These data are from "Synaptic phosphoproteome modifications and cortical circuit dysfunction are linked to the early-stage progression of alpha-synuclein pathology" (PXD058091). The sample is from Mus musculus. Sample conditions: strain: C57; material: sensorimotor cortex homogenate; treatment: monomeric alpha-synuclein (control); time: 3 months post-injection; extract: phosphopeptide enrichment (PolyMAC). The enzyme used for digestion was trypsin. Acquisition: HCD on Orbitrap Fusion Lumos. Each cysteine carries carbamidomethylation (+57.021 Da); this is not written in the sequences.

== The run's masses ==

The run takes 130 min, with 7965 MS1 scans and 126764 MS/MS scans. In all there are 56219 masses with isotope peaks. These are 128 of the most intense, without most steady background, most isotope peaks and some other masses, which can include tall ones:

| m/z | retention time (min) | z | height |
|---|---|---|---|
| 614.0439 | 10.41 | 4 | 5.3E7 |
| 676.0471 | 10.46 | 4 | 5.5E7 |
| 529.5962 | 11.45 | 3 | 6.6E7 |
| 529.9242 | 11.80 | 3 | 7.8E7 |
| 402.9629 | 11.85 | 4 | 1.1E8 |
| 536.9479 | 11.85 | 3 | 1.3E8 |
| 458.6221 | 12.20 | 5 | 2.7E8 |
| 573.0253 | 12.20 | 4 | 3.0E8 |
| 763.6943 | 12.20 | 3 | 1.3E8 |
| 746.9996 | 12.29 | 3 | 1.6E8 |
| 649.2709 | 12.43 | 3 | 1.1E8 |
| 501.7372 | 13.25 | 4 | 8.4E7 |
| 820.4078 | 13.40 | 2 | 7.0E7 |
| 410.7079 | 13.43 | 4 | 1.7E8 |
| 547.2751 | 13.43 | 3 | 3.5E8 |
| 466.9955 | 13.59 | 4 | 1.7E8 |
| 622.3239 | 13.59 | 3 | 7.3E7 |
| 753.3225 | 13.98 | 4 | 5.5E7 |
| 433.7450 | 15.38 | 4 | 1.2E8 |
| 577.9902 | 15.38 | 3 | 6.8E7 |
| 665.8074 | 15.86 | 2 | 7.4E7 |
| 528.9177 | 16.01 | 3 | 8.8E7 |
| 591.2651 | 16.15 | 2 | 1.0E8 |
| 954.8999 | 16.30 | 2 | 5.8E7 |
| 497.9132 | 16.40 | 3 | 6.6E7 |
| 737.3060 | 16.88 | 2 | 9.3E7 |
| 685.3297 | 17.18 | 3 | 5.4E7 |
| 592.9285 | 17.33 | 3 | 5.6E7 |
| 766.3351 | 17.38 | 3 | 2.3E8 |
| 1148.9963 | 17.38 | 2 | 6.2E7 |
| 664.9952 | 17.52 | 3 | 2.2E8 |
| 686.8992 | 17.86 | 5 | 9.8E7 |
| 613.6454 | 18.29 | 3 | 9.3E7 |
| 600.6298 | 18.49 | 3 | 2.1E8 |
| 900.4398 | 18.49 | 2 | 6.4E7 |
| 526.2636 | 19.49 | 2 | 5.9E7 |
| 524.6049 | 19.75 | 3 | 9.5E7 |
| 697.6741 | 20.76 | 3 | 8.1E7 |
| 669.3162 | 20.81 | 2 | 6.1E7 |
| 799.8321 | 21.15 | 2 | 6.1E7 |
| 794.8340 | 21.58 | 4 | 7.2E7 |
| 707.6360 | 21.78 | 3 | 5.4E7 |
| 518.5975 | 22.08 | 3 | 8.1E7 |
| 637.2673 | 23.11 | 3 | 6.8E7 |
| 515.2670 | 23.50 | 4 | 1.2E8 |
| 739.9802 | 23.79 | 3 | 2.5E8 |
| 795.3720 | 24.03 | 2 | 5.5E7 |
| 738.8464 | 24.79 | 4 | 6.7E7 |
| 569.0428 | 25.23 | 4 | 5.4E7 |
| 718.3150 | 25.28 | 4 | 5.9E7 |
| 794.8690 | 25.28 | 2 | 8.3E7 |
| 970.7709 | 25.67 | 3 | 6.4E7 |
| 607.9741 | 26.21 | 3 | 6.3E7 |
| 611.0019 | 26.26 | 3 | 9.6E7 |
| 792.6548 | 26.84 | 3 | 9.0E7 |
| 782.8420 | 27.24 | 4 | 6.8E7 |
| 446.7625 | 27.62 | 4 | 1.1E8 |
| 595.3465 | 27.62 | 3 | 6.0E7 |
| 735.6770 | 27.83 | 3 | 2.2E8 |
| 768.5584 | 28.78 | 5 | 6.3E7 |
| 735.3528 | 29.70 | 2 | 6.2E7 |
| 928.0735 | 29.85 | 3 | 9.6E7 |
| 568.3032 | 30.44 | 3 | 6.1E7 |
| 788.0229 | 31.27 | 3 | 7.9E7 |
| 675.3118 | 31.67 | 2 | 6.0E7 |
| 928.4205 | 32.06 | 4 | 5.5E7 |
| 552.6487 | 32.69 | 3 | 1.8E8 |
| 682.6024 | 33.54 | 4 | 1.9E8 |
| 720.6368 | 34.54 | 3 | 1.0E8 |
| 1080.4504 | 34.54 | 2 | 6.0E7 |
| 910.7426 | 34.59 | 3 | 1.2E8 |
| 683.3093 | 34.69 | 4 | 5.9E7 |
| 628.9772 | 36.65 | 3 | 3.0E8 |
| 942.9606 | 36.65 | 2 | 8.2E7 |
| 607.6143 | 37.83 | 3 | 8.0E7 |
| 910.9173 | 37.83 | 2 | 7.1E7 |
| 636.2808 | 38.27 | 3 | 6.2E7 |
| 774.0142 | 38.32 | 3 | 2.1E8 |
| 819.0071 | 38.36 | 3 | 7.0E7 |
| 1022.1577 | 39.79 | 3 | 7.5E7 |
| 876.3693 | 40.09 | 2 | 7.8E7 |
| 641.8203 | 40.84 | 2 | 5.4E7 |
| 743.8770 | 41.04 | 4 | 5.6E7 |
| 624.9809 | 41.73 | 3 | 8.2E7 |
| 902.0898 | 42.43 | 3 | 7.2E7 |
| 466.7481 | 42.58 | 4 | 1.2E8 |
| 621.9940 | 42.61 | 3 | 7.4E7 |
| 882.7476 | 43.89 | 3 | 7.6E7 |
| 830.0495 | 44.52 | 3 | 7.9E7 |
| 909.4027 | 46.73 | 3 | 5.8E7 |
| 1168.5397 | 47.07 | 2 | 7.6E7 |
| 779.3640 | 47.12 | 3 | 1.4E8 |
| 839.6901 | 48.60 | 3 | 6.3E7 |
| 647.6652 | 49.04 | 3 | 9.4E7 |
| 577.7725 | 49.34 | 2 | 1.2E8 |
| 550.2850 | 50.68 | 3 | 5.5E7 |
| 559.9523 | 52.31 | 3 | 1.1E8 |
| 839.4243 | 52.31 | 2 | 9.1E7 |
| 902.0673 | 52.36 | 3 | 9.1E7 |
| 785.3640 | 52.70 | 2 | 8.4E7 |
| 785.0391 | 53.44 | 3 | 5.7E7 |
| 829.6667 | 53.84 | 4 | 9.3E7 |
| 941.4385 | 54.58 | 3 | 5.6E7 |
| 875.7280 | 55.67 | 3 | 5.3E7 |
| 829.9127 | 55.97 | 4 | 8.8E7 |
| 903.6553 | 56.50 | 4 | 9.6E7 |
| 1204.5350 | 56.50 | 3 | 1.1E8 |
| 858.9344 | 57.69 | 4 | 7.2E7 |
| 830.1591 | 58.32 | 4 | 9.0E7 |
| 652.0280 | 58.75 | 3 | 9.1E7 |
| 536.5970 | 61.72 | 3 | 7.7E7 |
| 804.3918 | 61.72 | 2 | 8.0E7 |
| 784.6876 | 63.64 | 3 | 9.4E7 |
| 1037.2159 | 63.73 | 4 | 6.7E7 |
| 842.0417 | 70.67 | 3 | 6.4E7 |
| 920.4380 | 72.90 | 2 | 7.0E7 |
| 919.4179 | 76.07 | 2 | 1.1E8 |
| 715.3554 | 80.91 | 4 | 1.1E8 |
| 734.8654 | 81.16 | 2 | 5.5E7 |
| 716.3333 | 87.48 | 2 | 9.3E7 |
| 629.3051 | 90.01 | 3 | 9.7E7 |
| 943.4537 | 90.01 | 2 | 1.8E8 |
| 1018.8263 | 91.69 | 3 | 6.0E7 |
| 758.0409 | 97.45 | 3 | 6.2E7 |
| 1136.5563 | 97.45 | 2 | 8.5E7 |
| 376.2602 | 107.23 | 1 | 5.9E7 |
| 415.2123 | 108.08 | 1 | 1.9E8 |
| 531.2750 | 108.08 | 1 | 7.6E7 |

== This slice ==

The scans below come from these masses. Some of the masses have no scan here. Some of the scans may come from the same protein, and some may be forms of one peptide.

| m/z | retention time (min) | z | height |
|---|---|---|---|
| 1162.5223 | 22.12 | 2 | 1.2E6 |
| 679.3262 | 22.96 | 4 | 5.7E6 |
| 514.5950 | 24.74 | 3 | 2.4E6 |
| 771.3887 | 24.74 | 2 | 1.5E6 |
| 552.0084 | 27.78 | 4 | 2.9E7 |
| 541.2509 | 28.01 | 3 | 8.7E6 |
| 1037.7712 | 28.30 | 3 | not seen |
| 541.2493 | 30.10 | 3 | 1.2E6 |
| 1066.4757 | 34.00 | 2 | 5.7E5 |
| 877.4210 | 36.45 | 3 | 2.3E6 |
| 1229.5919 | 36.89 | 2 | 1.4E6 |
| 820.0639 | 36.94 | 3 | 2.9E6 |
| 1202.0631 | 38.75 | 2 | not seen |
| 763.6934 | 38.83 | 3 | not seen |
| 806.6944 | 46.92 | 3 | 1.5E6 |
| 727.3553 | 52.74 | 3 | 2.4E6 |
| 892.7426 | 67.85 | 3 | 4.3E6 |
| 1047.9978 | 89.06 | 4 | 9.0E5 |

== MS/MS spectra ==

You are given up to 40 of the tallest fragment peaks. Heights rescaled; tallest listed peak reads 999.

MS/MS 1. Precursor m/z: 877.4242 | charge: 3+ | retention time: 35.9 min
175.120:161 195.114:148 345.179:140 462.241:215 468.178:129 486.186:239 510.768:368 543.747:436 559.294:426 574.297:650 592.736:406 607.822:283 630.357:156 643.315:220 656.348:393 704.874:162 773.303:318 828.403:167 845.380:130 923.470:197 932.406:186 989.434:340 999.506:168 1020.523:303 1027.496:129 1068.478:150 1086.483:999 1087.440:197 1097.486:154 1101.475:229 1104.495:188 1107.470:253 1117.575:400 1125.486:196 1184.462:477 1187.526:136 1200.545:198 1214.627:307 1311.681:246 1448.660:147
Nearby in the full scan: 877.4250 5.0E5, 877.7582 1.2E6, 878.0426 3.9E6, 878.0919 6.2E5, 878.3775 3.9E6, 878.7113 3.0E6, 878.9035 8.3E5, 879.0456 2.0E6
Possible sequences:
* ARSS[Phospho]YGAPPSAPPPPPPPPPQGGSQR, possible, 45%
* ARS[Phospho]SYGAPPSAPPPPPPPPPQGGSQR, possible, 40%
The peaks do not settle the modification site.
Identified fragments, assuming the first:
175.120  y1
195.114  internal PP
462.241  y9 2+
510.768  y10 2+
559.294  y11 2+
574.297  internal PPPPQG
607.822  y12 2+
656.348  y13 2+
704.874  y14 2+
773.303  b7
923.470  y9
1020.523  y10
1027.496  b11-H3PO4
1097.486  a11
1107.470  b11-H2O
1117.575  y11
1125.486  b11
1214.627  y12
1311.681  y13

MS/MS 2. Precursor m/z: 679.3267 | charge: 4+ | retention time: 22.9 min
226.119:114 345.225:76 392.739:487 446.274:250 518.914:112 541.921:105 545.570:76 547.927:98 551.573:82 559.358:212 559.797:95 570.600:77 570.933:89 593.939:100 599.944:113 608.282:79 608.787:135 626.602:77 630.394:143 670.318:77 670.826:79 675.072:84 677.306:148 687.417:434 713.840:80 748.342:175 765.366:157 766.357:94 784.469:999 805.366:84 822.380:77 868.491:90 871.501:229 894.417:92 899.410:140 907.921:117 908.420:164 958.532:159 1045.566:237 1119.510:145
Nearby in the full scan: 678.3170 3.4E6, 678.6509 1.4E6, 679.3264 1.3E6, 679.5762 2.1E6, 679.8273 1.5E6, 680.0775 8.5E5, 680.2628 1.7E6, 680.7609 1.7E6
Possible sequences:
* QPQRDAS[Phospho]PGRGSHSQSSSPGALTLGR, possible, 40%
* QPQRDASPGRGSHS[Phospho]QSSSPGALTLGR, unlikely, 25%
* QPQRDASPGRGS[Phospho]HSQSSSPGALTLGR, unlikely, 20%
The peaks do not settle the modification site.
Identified fragments, assuming the first:
226.119  b2
345.225  y3
392.739  y8 2+
446.274  y4
559.358  y5
608.282  b5-NH3
630.394  y6
675.072  parent-NH3 4+
687.417  y7
765.366  b7-H3PO4
784.469  y8
871.501  y9
958.532  y10
1045.566  y11

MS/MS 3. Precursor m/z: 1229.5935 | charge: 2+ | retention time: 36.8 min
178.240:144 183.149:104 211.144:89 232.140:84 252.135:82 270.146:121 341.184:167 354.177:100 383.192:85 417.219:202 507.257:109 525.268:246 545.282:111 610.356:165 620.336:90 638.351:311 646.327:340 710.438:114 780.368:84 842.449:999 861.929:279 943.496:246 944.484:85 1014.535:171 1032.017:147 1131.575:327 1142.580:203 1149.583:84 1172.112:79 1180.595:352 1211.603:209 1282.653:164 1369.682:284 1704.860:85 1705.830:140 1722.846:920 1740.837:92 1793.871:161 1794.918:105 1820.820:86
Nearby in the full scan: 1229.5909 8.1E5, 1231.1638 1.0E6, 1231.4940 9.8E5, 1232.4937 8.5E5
Possible sequences:
* LPSPTAAPQQSAS[Phospho]QATPVTQGQGR, confident, 98%
Identified fragments:
183.149  a2
211.144  b2
232.140  y2
252.135  internal PTA-H2O
270.146  internal PTA
341.184  internal PTAA
354.177  internal PQQ
383.192  internal PSPT
417.219  y4
525.268  internal PSPTAA
545.282  y5
610.356  a7
620.336  b7-H2O
638.351  b7
646.327  y6
842.449  y8
861.929  y17-H3PO4 2+
943.496  y9
1014.535  y10
1032.017  y21-H3PO4 2+
1131.575  b12-H2O
1142.580  y11
1149.583  b12
1180.595  parent-H3PO4 2+
1211.603  y12-H3PO4
1282.653  y13-H3PO4
1369.682  y14-H3PO4
1722.846  y17-H3PO4
1793.871  y18-H3PO4
1820.820  y17

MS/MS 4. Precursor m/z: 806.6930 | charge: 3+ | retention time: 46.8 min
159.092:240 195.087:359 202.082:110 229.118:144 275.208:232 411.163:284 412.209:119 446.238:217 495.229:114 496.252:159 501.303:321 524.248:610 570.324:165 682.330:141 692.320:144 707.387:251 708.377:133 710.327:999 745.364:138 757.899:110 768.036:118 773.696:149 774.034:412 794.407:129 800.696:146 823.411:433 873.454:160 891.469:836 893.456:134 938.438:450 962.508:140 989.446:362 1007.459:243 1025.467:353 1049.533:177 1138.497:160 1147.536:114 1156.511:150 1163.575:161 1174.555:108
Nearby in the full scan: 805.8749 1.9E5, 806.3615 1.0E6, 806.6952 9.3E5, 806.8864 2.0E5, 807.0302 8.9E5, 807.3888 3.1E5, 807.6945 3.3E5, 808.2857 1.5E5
Possible sequences: none found

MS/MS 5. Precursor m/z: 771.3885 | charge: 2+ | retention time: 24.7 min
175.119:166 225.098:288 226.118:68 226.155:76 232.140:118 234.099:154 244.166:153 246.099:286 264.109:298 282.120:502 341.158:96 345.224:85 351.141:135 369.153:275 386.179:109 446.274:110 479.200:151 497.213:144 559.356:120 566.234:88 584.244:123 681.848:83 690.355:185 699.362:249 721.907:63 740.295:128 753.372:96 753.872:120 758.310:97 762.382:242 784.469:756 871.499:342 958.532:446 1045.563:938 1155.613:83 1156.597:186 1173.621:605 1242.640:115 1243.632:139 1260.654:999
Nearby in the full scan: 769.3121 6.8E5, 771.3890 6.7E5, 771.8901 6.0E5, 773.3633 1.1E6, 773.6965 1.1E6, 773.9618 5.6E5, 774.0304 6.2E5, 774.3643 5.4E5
Possible sequences:
* GSHSQSSSPGALTLGR, confident, 99%
Identified fragments:
175.119  y1
225.098  internal SH
226.118  internal PGA
232.140  y2
264.109  b3-H2O
282.120  b3
341.158  a4
345.224  y3
351.141  b4-H2O
369.153  b4
446.274  y4
479.200  b5-H2O
497.213  b5
559.356  y5
566.234  b6-H2O
584.244  b6
690.355  y14-H2O 2+
699.362  y14 2+
740.295  b8-H2O
758.310  b8
762.382  parent-H2O 2+
784.469  y8
871.499  y9
958.532  y10
1045.563  y11
1155.613  y12-H2O
1156.597  y12-NH3
1173.621  y12
1242.640  y13-H2O
1243.632  y13-NH3
1260.654  y13

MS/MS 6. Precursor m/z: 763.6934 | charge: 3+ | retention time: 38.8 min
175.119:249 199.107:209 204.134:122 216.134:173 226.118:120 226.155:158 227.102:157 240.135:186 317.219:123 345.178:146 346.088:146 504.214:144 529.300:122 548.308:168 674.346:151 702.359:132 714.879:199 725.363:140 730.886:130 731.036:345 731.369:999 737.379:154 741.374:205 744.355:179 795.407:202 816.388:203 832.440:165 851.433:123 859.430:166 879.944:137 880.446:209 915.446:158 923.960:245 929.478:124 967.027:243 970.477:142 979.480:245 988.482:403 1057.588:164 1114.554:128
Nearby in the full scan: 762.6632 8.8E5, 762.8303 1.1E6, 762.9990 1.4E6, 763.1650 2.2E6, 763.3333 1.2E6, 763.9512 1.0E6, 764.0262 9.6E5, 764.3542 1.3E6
Possible sequences: not identified

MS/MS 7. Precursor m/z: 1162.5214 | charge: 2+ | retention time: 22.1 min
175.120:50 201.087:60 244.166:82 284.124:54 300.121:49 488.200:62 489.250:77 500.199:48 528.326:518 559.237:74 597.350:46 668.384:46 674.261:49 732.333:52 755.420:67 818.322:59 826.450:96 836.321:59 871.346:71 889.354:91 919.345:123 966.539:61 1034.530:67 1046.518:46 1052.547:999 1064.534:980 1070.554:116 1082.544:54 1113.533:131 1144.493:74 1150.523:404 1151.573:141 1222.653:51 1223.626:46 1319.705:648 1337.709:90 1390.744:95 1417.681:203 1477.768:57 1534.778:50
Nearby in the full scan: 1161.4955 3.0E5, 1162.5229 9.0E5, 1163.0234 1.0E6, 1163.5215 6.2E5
Possible sequences:
* AETSESSGSAPAVPEASAS[Phospho]PKQR, confident, 98%
Identified fragments:
175.120  y1
201.087  b2
284.124  b3-H2O
500.199  b5-H2O
528.326  y4
597.350  y5-H3PO4
668.384  y6-H3PO4
674.261  b7-H2O
755.420  y7-H3PO4
818.322  b9-H2O
826.450  y8-H3PO4
836.321  b9
889.354  b10-H2O
1052.547  y10-H3PO4
1113.533  parent-H3PO4 2+
1150.523  y10
1222.653  y12-H3PO4
1319.705  y13-H3PO4
1390.744  y14-H3PO4
1417.681  y13
1477.768  y15-H3PO4

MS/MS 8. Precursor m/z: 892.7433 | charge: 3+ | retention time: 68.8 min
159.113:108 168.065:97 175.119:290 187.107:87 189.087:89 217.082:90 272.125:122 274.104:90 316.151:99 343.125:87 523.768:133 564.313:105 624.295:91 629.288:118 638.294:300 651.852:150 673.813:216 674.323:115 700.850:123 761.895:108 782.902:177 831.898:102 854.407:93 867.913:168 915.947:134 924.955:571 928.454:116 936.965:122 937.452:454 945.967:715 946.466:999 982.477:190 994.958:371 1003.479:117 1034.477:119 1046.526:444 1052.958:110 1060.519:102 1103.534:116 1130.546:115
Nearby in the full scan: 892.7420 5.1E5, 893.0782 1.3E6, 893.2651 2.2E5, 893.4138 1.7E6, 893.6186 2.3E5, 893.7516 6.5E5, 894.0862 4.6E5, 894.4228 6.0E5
Possible sequences:
* VGDTSLDPNDFDFTVTGRGS[Phospho]PSRR, possible, 40%
* VGDTSLDPNDFDFTVTGRGSPS[Phospho]RR, unlikely, 25%
* VGDTSLDPNDFDFT[Phospho]VTGRGSPSRR, unlikely, 10%
* VGDTSLDPNDFDFTVT[Phospho]GRGSPSRR, unlikely, 10%
The peaks do not settle the modification site.
Identified fragments, assuming the first:
175.119  y1
272.125  b3
274.104  internal GDT
316.151  internal SLD
651.852  y12-H3PO4 2+
700.850  y12 2+
782.902  y14-H3PO4 2+
831.898  y14 2+
945.967  y17-H3PO4 2+
946.466  y17-H3PO4 2+ isotope
994.958  y17 2+
1003.479  y18-H3PO4 2+
1103.534  y20-H3PO4 2+

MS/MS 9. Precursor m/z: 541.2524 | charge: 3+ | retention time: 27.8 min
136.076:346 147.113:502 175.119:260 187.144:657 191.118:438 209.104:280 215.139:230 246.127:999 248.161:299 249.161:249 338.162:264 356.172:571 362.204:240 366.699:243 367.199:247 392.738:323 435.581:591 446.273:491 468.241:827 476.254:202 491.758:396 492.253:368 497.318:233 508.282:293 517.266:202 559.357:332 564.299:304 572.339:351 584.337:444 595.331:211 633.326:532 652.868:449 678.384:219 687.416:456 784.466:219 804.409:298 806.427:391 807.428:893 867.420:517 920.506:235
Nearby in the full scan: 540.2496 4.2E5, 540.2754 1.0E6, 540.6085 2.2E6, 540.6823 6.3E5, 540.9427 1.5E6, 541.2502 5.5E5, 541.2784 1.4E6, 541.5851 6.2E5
Possible sequences:
* GSHSQSSS[Phospho]PGALTLGR, unlikely, 25%
* GSHS[Phospho]QSSSPGALTLGR, unlikely, 20%
* GS[Phospho]HSQSSSPGALTLGR, unlikely, 15%
* GSHSQS[Phospho]SSPGALTLGR, unlikely, 15%
The peaks do not settle the modification site.
Identified fragments, assuming the first:
175.119  y1
392.738  y8 2+
446.273  y4
559.357  y5
687.416  y7
784.466  y8

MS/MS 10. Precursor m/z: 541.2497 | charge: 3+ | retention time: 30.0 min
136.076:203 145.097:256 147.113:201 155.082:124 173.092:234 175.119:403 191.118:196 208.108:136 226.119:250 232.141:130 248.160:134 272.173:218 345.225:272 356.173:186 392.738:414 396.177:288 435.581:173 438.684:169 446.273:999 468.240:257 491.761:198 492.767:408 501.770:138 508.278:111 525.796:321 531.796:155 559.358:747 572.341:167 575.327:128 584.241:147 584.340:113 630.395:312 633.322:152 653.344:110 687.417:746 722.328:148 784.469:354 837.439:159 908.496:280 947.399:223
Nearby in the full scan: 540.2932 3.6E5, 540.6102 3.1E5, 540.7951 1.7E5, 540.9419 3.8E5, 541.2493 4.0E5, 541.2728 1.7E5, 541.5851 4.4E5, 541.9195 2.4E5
Against scan 5, the neutral mass is about 79.96 Da heavier. The peaks in common include that scan's b6, y1, y2, y3, y4, y5 and y8.
Possible sequences:
* GSHSQSSS[Phospho]PGALTLGR, possible, 55%
* GSHSQSS[Phospho]SPGALTLGR, unlikely, 20%
* GSHS[Phospho]QSSSPGALTLGR, unlikely, 10%
* GSHSQS[Phospho]SSPGALTLGR, unlikely, 5%
The peaks do not settle the modification site.
Identified fragments, assuming the first:
155.082  internal PG
175.119  y1
226.119  internal PGA
232.141  y2
345.225  y3
392.738  y8 2+
446.273  y4
559.358  y5
584.241  b6
630.395  y6
687.417  y7
784.469  y8

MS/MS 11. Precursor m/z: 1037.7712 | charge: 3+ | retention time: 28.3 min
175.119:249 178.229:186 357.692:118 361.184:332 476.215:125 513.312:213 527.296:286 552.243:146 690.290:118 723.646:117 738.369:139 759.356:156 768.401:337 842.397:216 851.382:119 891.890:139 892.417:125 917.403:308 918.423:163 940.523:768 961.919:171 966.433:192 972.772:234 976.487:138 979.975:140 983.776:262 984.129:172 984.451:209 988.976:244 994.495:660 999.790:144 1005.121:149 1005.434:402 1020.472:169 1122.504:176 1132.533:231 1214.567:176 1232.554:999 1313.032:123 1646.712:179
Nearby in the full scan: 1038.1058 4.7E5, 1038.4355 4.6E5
Possible sequences:
* KRLDCEDVTDPSTEHS[Phospho]S[Phospho]PEGPSPGPTR, likely, 65%
* KRLDCEDVTDPS[Phospho]TEHSS[Phospho]PEGPSPGPTR, unlikely, 10%
The peaks do not settle the modification site.
Identified fragments, assuming the first:
175.119  y1
513.312  b4
527.296  y5
552.243  internal PSTEH
759.356  b13 2+
768.401  y8
892.417  b15 2+
917.403  b7
976.487  y10-H2O
994.495  y10
1005.121  parent-H3PO4 3+
1214.567  b10-H2O
1232.554  b10
1646.712  b14

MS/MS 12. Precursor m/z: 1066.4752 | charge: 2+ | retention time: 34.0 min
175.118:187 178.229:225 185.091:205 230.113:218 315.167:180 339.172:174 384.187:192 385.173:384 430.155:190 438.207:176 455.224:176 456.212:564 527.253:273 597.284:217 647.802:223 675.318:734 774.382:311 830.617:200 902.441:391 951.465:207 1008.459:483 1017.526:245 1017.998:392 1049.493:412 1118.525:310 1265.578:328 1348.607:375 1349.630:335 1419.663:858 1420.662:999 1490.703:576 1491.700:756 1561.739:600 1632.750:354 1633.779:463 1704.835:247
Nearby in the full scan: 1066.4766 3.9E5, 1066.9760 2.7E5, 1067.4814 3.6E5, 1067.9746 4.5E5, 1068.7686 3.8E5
Possible sequences:
* QTTAAAAAT[Phospho]FSEQVGGGSGGAGR, confident, 98%
Identified fragments:
175.118  y1
230.113  b2
315.167  internal TAAA
384.187  b4-H2O
385.173  b4-NH3
455.224  b5-H2O
456.212  b5-NH3
527.253  b6-NH3
675.318  y9
774.382  y10
902.441  y11
1118.525  y13
1265.578  y14
1348.607  y15-H3PO4
1419.663  y16-H3PO4
1420.662  y16-H3PO4 isotope
1490.703  y17-H3PO4
1491.700  y17-H3PO4 isotope
1561.739  y18-H3PO4
1632.750  y19-H3PO4

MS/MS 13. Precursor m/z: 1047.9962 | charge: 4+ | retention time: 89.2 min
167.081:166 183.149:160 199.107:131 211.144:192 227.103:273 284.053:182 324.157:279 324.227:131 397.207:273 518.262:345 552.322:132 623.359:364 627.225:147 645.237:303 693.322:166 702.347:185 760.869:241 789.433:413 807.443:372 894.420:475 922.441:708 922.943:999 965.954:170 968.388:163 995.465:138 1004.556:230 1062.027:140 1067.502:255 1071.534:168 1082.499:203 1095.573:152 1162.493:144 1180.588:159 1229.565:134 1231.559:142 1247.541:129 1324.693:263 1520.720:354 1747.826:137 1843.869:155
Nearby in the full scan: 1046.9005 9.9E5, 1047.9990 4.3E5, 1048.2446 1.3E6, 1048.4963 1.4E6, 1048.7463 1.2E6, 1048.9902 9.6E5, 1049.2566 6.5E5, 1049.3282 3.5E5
Possible sequences:
* APMPLLPSPPPPEPESS[Phospho]EDPISPPEPQDLSSSICKEEK, unlikely, 25%
* APMPLLPSPPPPEPES[Phospho]SEDPISPPEPQDLSSSICKEEK, unlikely, 25%
* APMPLLPSPPPPEPESSEDPIS[Phospho]PPEPQDLSSSICKEEK, unlikely, 10%
The peaks do not settle the modification site.
Identified fragments, assuming the first:
324.157  internal PPE
324.227  internal PLL
518.262  internal PPPPE
552.322  internal PMPLL
623.359  b6
693.322  y5
760.869  y13 2+
789.433  b8-H2O
807.443  b8
922.441  y16 2+
922.943  y16 2+ isotope
965.954  y17 2+
1062.027  y19-H2O 2+
1067.502  y9
1180.588  y10
1324.693  b13
1520.720  y13
1843.869  y16

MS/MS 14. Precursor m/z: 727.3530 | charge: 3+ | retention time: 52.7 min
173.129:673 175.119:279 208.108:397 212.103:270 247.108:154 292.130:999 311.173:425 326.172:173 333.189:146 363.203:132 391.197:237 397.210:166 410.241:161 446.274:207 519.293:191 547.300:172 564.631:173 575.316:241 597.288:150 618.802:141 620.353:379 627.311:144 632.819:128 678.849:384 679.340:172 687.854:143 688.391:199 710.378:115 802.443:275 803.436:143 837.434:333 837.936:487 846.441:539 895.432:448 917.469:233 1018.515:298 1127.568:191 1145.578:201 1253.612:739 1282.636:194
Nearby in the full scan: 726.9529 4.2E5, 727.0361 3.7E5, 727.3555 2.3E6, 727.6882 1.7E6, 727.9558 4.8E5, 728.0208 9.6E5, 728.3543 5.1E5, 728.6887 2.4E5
Possible sequences:
* SGFVPNVVHS[Phospho]SEEVIKSER, possible, 45%
* SGFVPNVVHSS[Phospho]EEVIKSER, possible, 40%
The peaks do not settle the modification site.
Identified fragments, assuming the first:
175.119  y1
292.130  b3
311.173  internal VPN
363.203  a4
391.197  b4
410.241  internal VPNV
519.293  y4
547.300  internal PNVVH
679.340  y17 3+
846.441  b16-H3PO4 2+
895.432  b16 2+
1018.515  y17 2+
1145.578  y10-H3PO4
1282.636  y11-H3PO4

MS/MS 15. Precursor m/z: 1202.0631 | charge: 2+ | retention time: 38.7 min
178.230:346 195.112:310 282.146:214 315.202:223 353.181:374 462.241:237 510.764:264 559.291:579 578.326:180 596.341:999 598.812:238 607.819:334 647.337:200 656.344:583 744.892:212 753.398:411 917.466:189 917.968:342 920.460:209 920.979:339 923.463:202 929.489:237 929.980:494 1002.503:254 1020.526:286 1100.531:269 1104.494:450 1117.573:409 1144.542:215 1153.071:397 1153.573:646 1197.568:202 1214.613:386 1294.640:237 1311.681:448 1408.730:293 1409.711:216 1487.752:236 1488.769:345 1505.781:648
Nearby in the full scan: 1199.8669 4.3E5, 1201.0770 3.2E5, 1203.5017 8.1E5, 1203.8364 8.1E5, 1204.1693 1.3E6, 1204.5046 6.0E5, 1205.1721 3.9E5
Possible sequences:
* S[Phospho]SYGAPPSAPPPPPPPPPQGGSQR, likely, 75%
* SS[Phospho]YGAPPSAPPPPPPPPPQGGSQR, unlikely, 10%
The peaks do not settle the modification site.
Identified fragments, assuming the first:
195.112  internal PP
282.146  internal PPS
353.181  internal APPS
598.812  y12-H2O 2+
607.819  y12 2+
647.337  y13-H2O 2+
656.344  y13 2+
744.892  y15-NH3 2+
753.398  y15 2+
920.979  y19-NH3 2+
923.463  y9
929.489  y19 2+
1002.503  y10-H2O
1020.526  y10
1100.531  y11-NH3
1117.573  y11
1153.071  parent-H3PO4 2+
1153.573  parent-H3PO4 2+ isotope
1214.613  y12
1294.640  y13-NH3
1311.681  y13
1408.730  y14
1487.752  y15-H2O
1488.769  y15-NH3
1505.781  y15

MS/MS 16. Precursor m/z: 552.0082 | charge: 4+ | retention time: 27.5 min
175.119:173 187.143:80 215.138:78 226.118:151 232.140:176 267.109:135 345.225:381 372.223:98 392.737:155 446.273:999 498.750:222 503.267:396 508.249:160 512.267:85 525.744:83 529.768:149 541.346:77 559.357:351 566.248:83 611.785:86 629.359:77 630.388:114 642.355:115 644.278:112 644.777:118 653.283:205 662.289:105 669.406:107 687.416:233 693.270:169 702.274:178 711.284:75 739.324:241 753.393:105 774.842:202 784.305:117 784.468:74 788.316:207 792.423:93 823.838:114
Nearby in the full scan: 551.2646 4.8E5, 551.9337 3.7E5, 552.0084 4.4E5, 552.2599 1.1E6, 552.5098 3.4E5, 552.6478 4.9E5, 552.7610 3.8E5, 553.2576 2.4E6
Possible sequences:
* DAS[Phospho]PGRGSHSQSSSPGALTLGR, possible, 45%
* DASPGRGSHS[Phospho]QSSSPGALTLGR, unlikely, 10%
* DASPGRGS[Phospho]HSQSSSPGALTLGR, unlikely, 10%
* DASPGRGSHSQSSS[Phospho]PGALTLGR, unlikely, 10%
The peaks do not settle the modification site.
Identified fragments, assuming the first:
175.119  y1
187.143  internal LT-CO
215.138  internal LT
226.118  internal PGA
232.140  y2
345.225  y3
392.737  y8 2+
446.273  y4
541.346  y5-H2O
559.357  y5
630.388  y6
662.289  b14-H3PO4 2+
669.406  y7-H2O
687.416  y7
702.274  b14-H2O 2+
711.284  b14 2+
739.324  b16-H3PO4 2+
774.842  b17-H3PO4 2+
784.468  y8
788.316  b16 2+
823.838  b17 2+

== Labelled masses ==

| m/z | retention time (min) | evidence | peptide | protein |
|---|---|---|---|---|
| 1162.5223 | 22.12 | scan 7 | AETSESSGSAPAVPEASAS[Phospho]PKQR | Mecp2 |
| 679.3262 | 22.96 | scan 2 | QPQRDAS[Phospho]PGRGSHSQSSSPGALTLGR (site uncertain) | Syn1 |
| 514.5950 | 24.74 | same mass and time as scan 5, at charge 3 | GSHSQSSSPGALTLGR | Syn1 |
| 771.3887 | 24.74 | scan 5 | GSHSQSSSPGALTLGR | Syn1 |
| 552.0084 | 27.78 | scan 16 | DAS[Phospho]PGRGSHSQSSSPGALTLGR (only a guess) | Syn1, if the peptide is right |
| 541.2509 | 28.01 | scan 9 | GSHSQSSS[Phospho]PGALTLGR (only a guess) | Syn1, if the peptide is right |
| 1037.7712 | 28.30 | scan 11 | KRLDCEDVTDPSTEHS[Phospho]S[Phospho]PEGPSPGPTR (uncertain) | Tmem200c, if the peptide is right |
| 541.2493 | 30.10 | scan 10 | GSHSQSSS[Phospho]PGALTLGR (site uncertain) | Syn1 |
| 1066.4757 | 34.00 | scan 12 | QTTAAAAAT[Phospho]FSEQVGGGSGGAGR | Syn1 |
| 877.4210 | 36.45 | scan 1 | ARSS[Phospho]YGAPPSAPPPPPPPPPQGGSQR (site uncertain) | Tmem121b |
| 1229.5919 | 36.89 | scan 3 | LPSPTAAPQQSAS[Phospho]QATPVTQGQGR | Syn1 |
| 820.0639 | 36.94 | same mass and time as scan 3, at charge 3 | LPSPTAAPQQSAS[Phospho]QATPVTQGQGR | Syn1 |
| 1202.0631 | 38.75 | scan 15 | S[Phospho]SYGAPPSAPPPPPPPPPQGGSQR (site uncertain) | Tmem121b |
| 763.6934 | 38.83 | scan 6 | unknown | - |
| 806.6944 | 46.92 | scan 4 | unknown | - |
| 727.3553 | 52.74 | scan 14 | SGFVPNVVHS[Phospho]SEEVIKSER (site uncertain) | Rab39b |
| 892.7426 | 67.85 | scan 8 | VGDTSLDPNDFDFTVTGRGS[Phospho]PSRR (site uncertain) | Mecp2 |
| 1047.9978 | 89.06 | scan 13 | APMPLLPSPPPPEPESS[Phospho]EDPISPPEPQDLSSSICKEEK (only a guess) | Mecp2, if the peptide is right |

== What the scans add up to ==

- Scans 1 and 15: 2 peptides of Transmembrane protein 121B (Tmem121b, Q99MX7). These scans cover residues 525-550 of its 572 residues.
- Scans 2, 3, 5, 10 and 12: 4 peptides of Synapsin-1 (Syn1, O88935). These scans cover residues 86-108, 421-446 and 508-531 of its 706 residues. Scans 9 and 16 may belong here too.
- Scans 7 and 8: 2 peptides of Methyl-CpG-binding protein 2 (Mecp2, Q9Z2D6). These scans cover residues 62-84 and 145-168 of its 484 residues. Scan 13 may belong here too.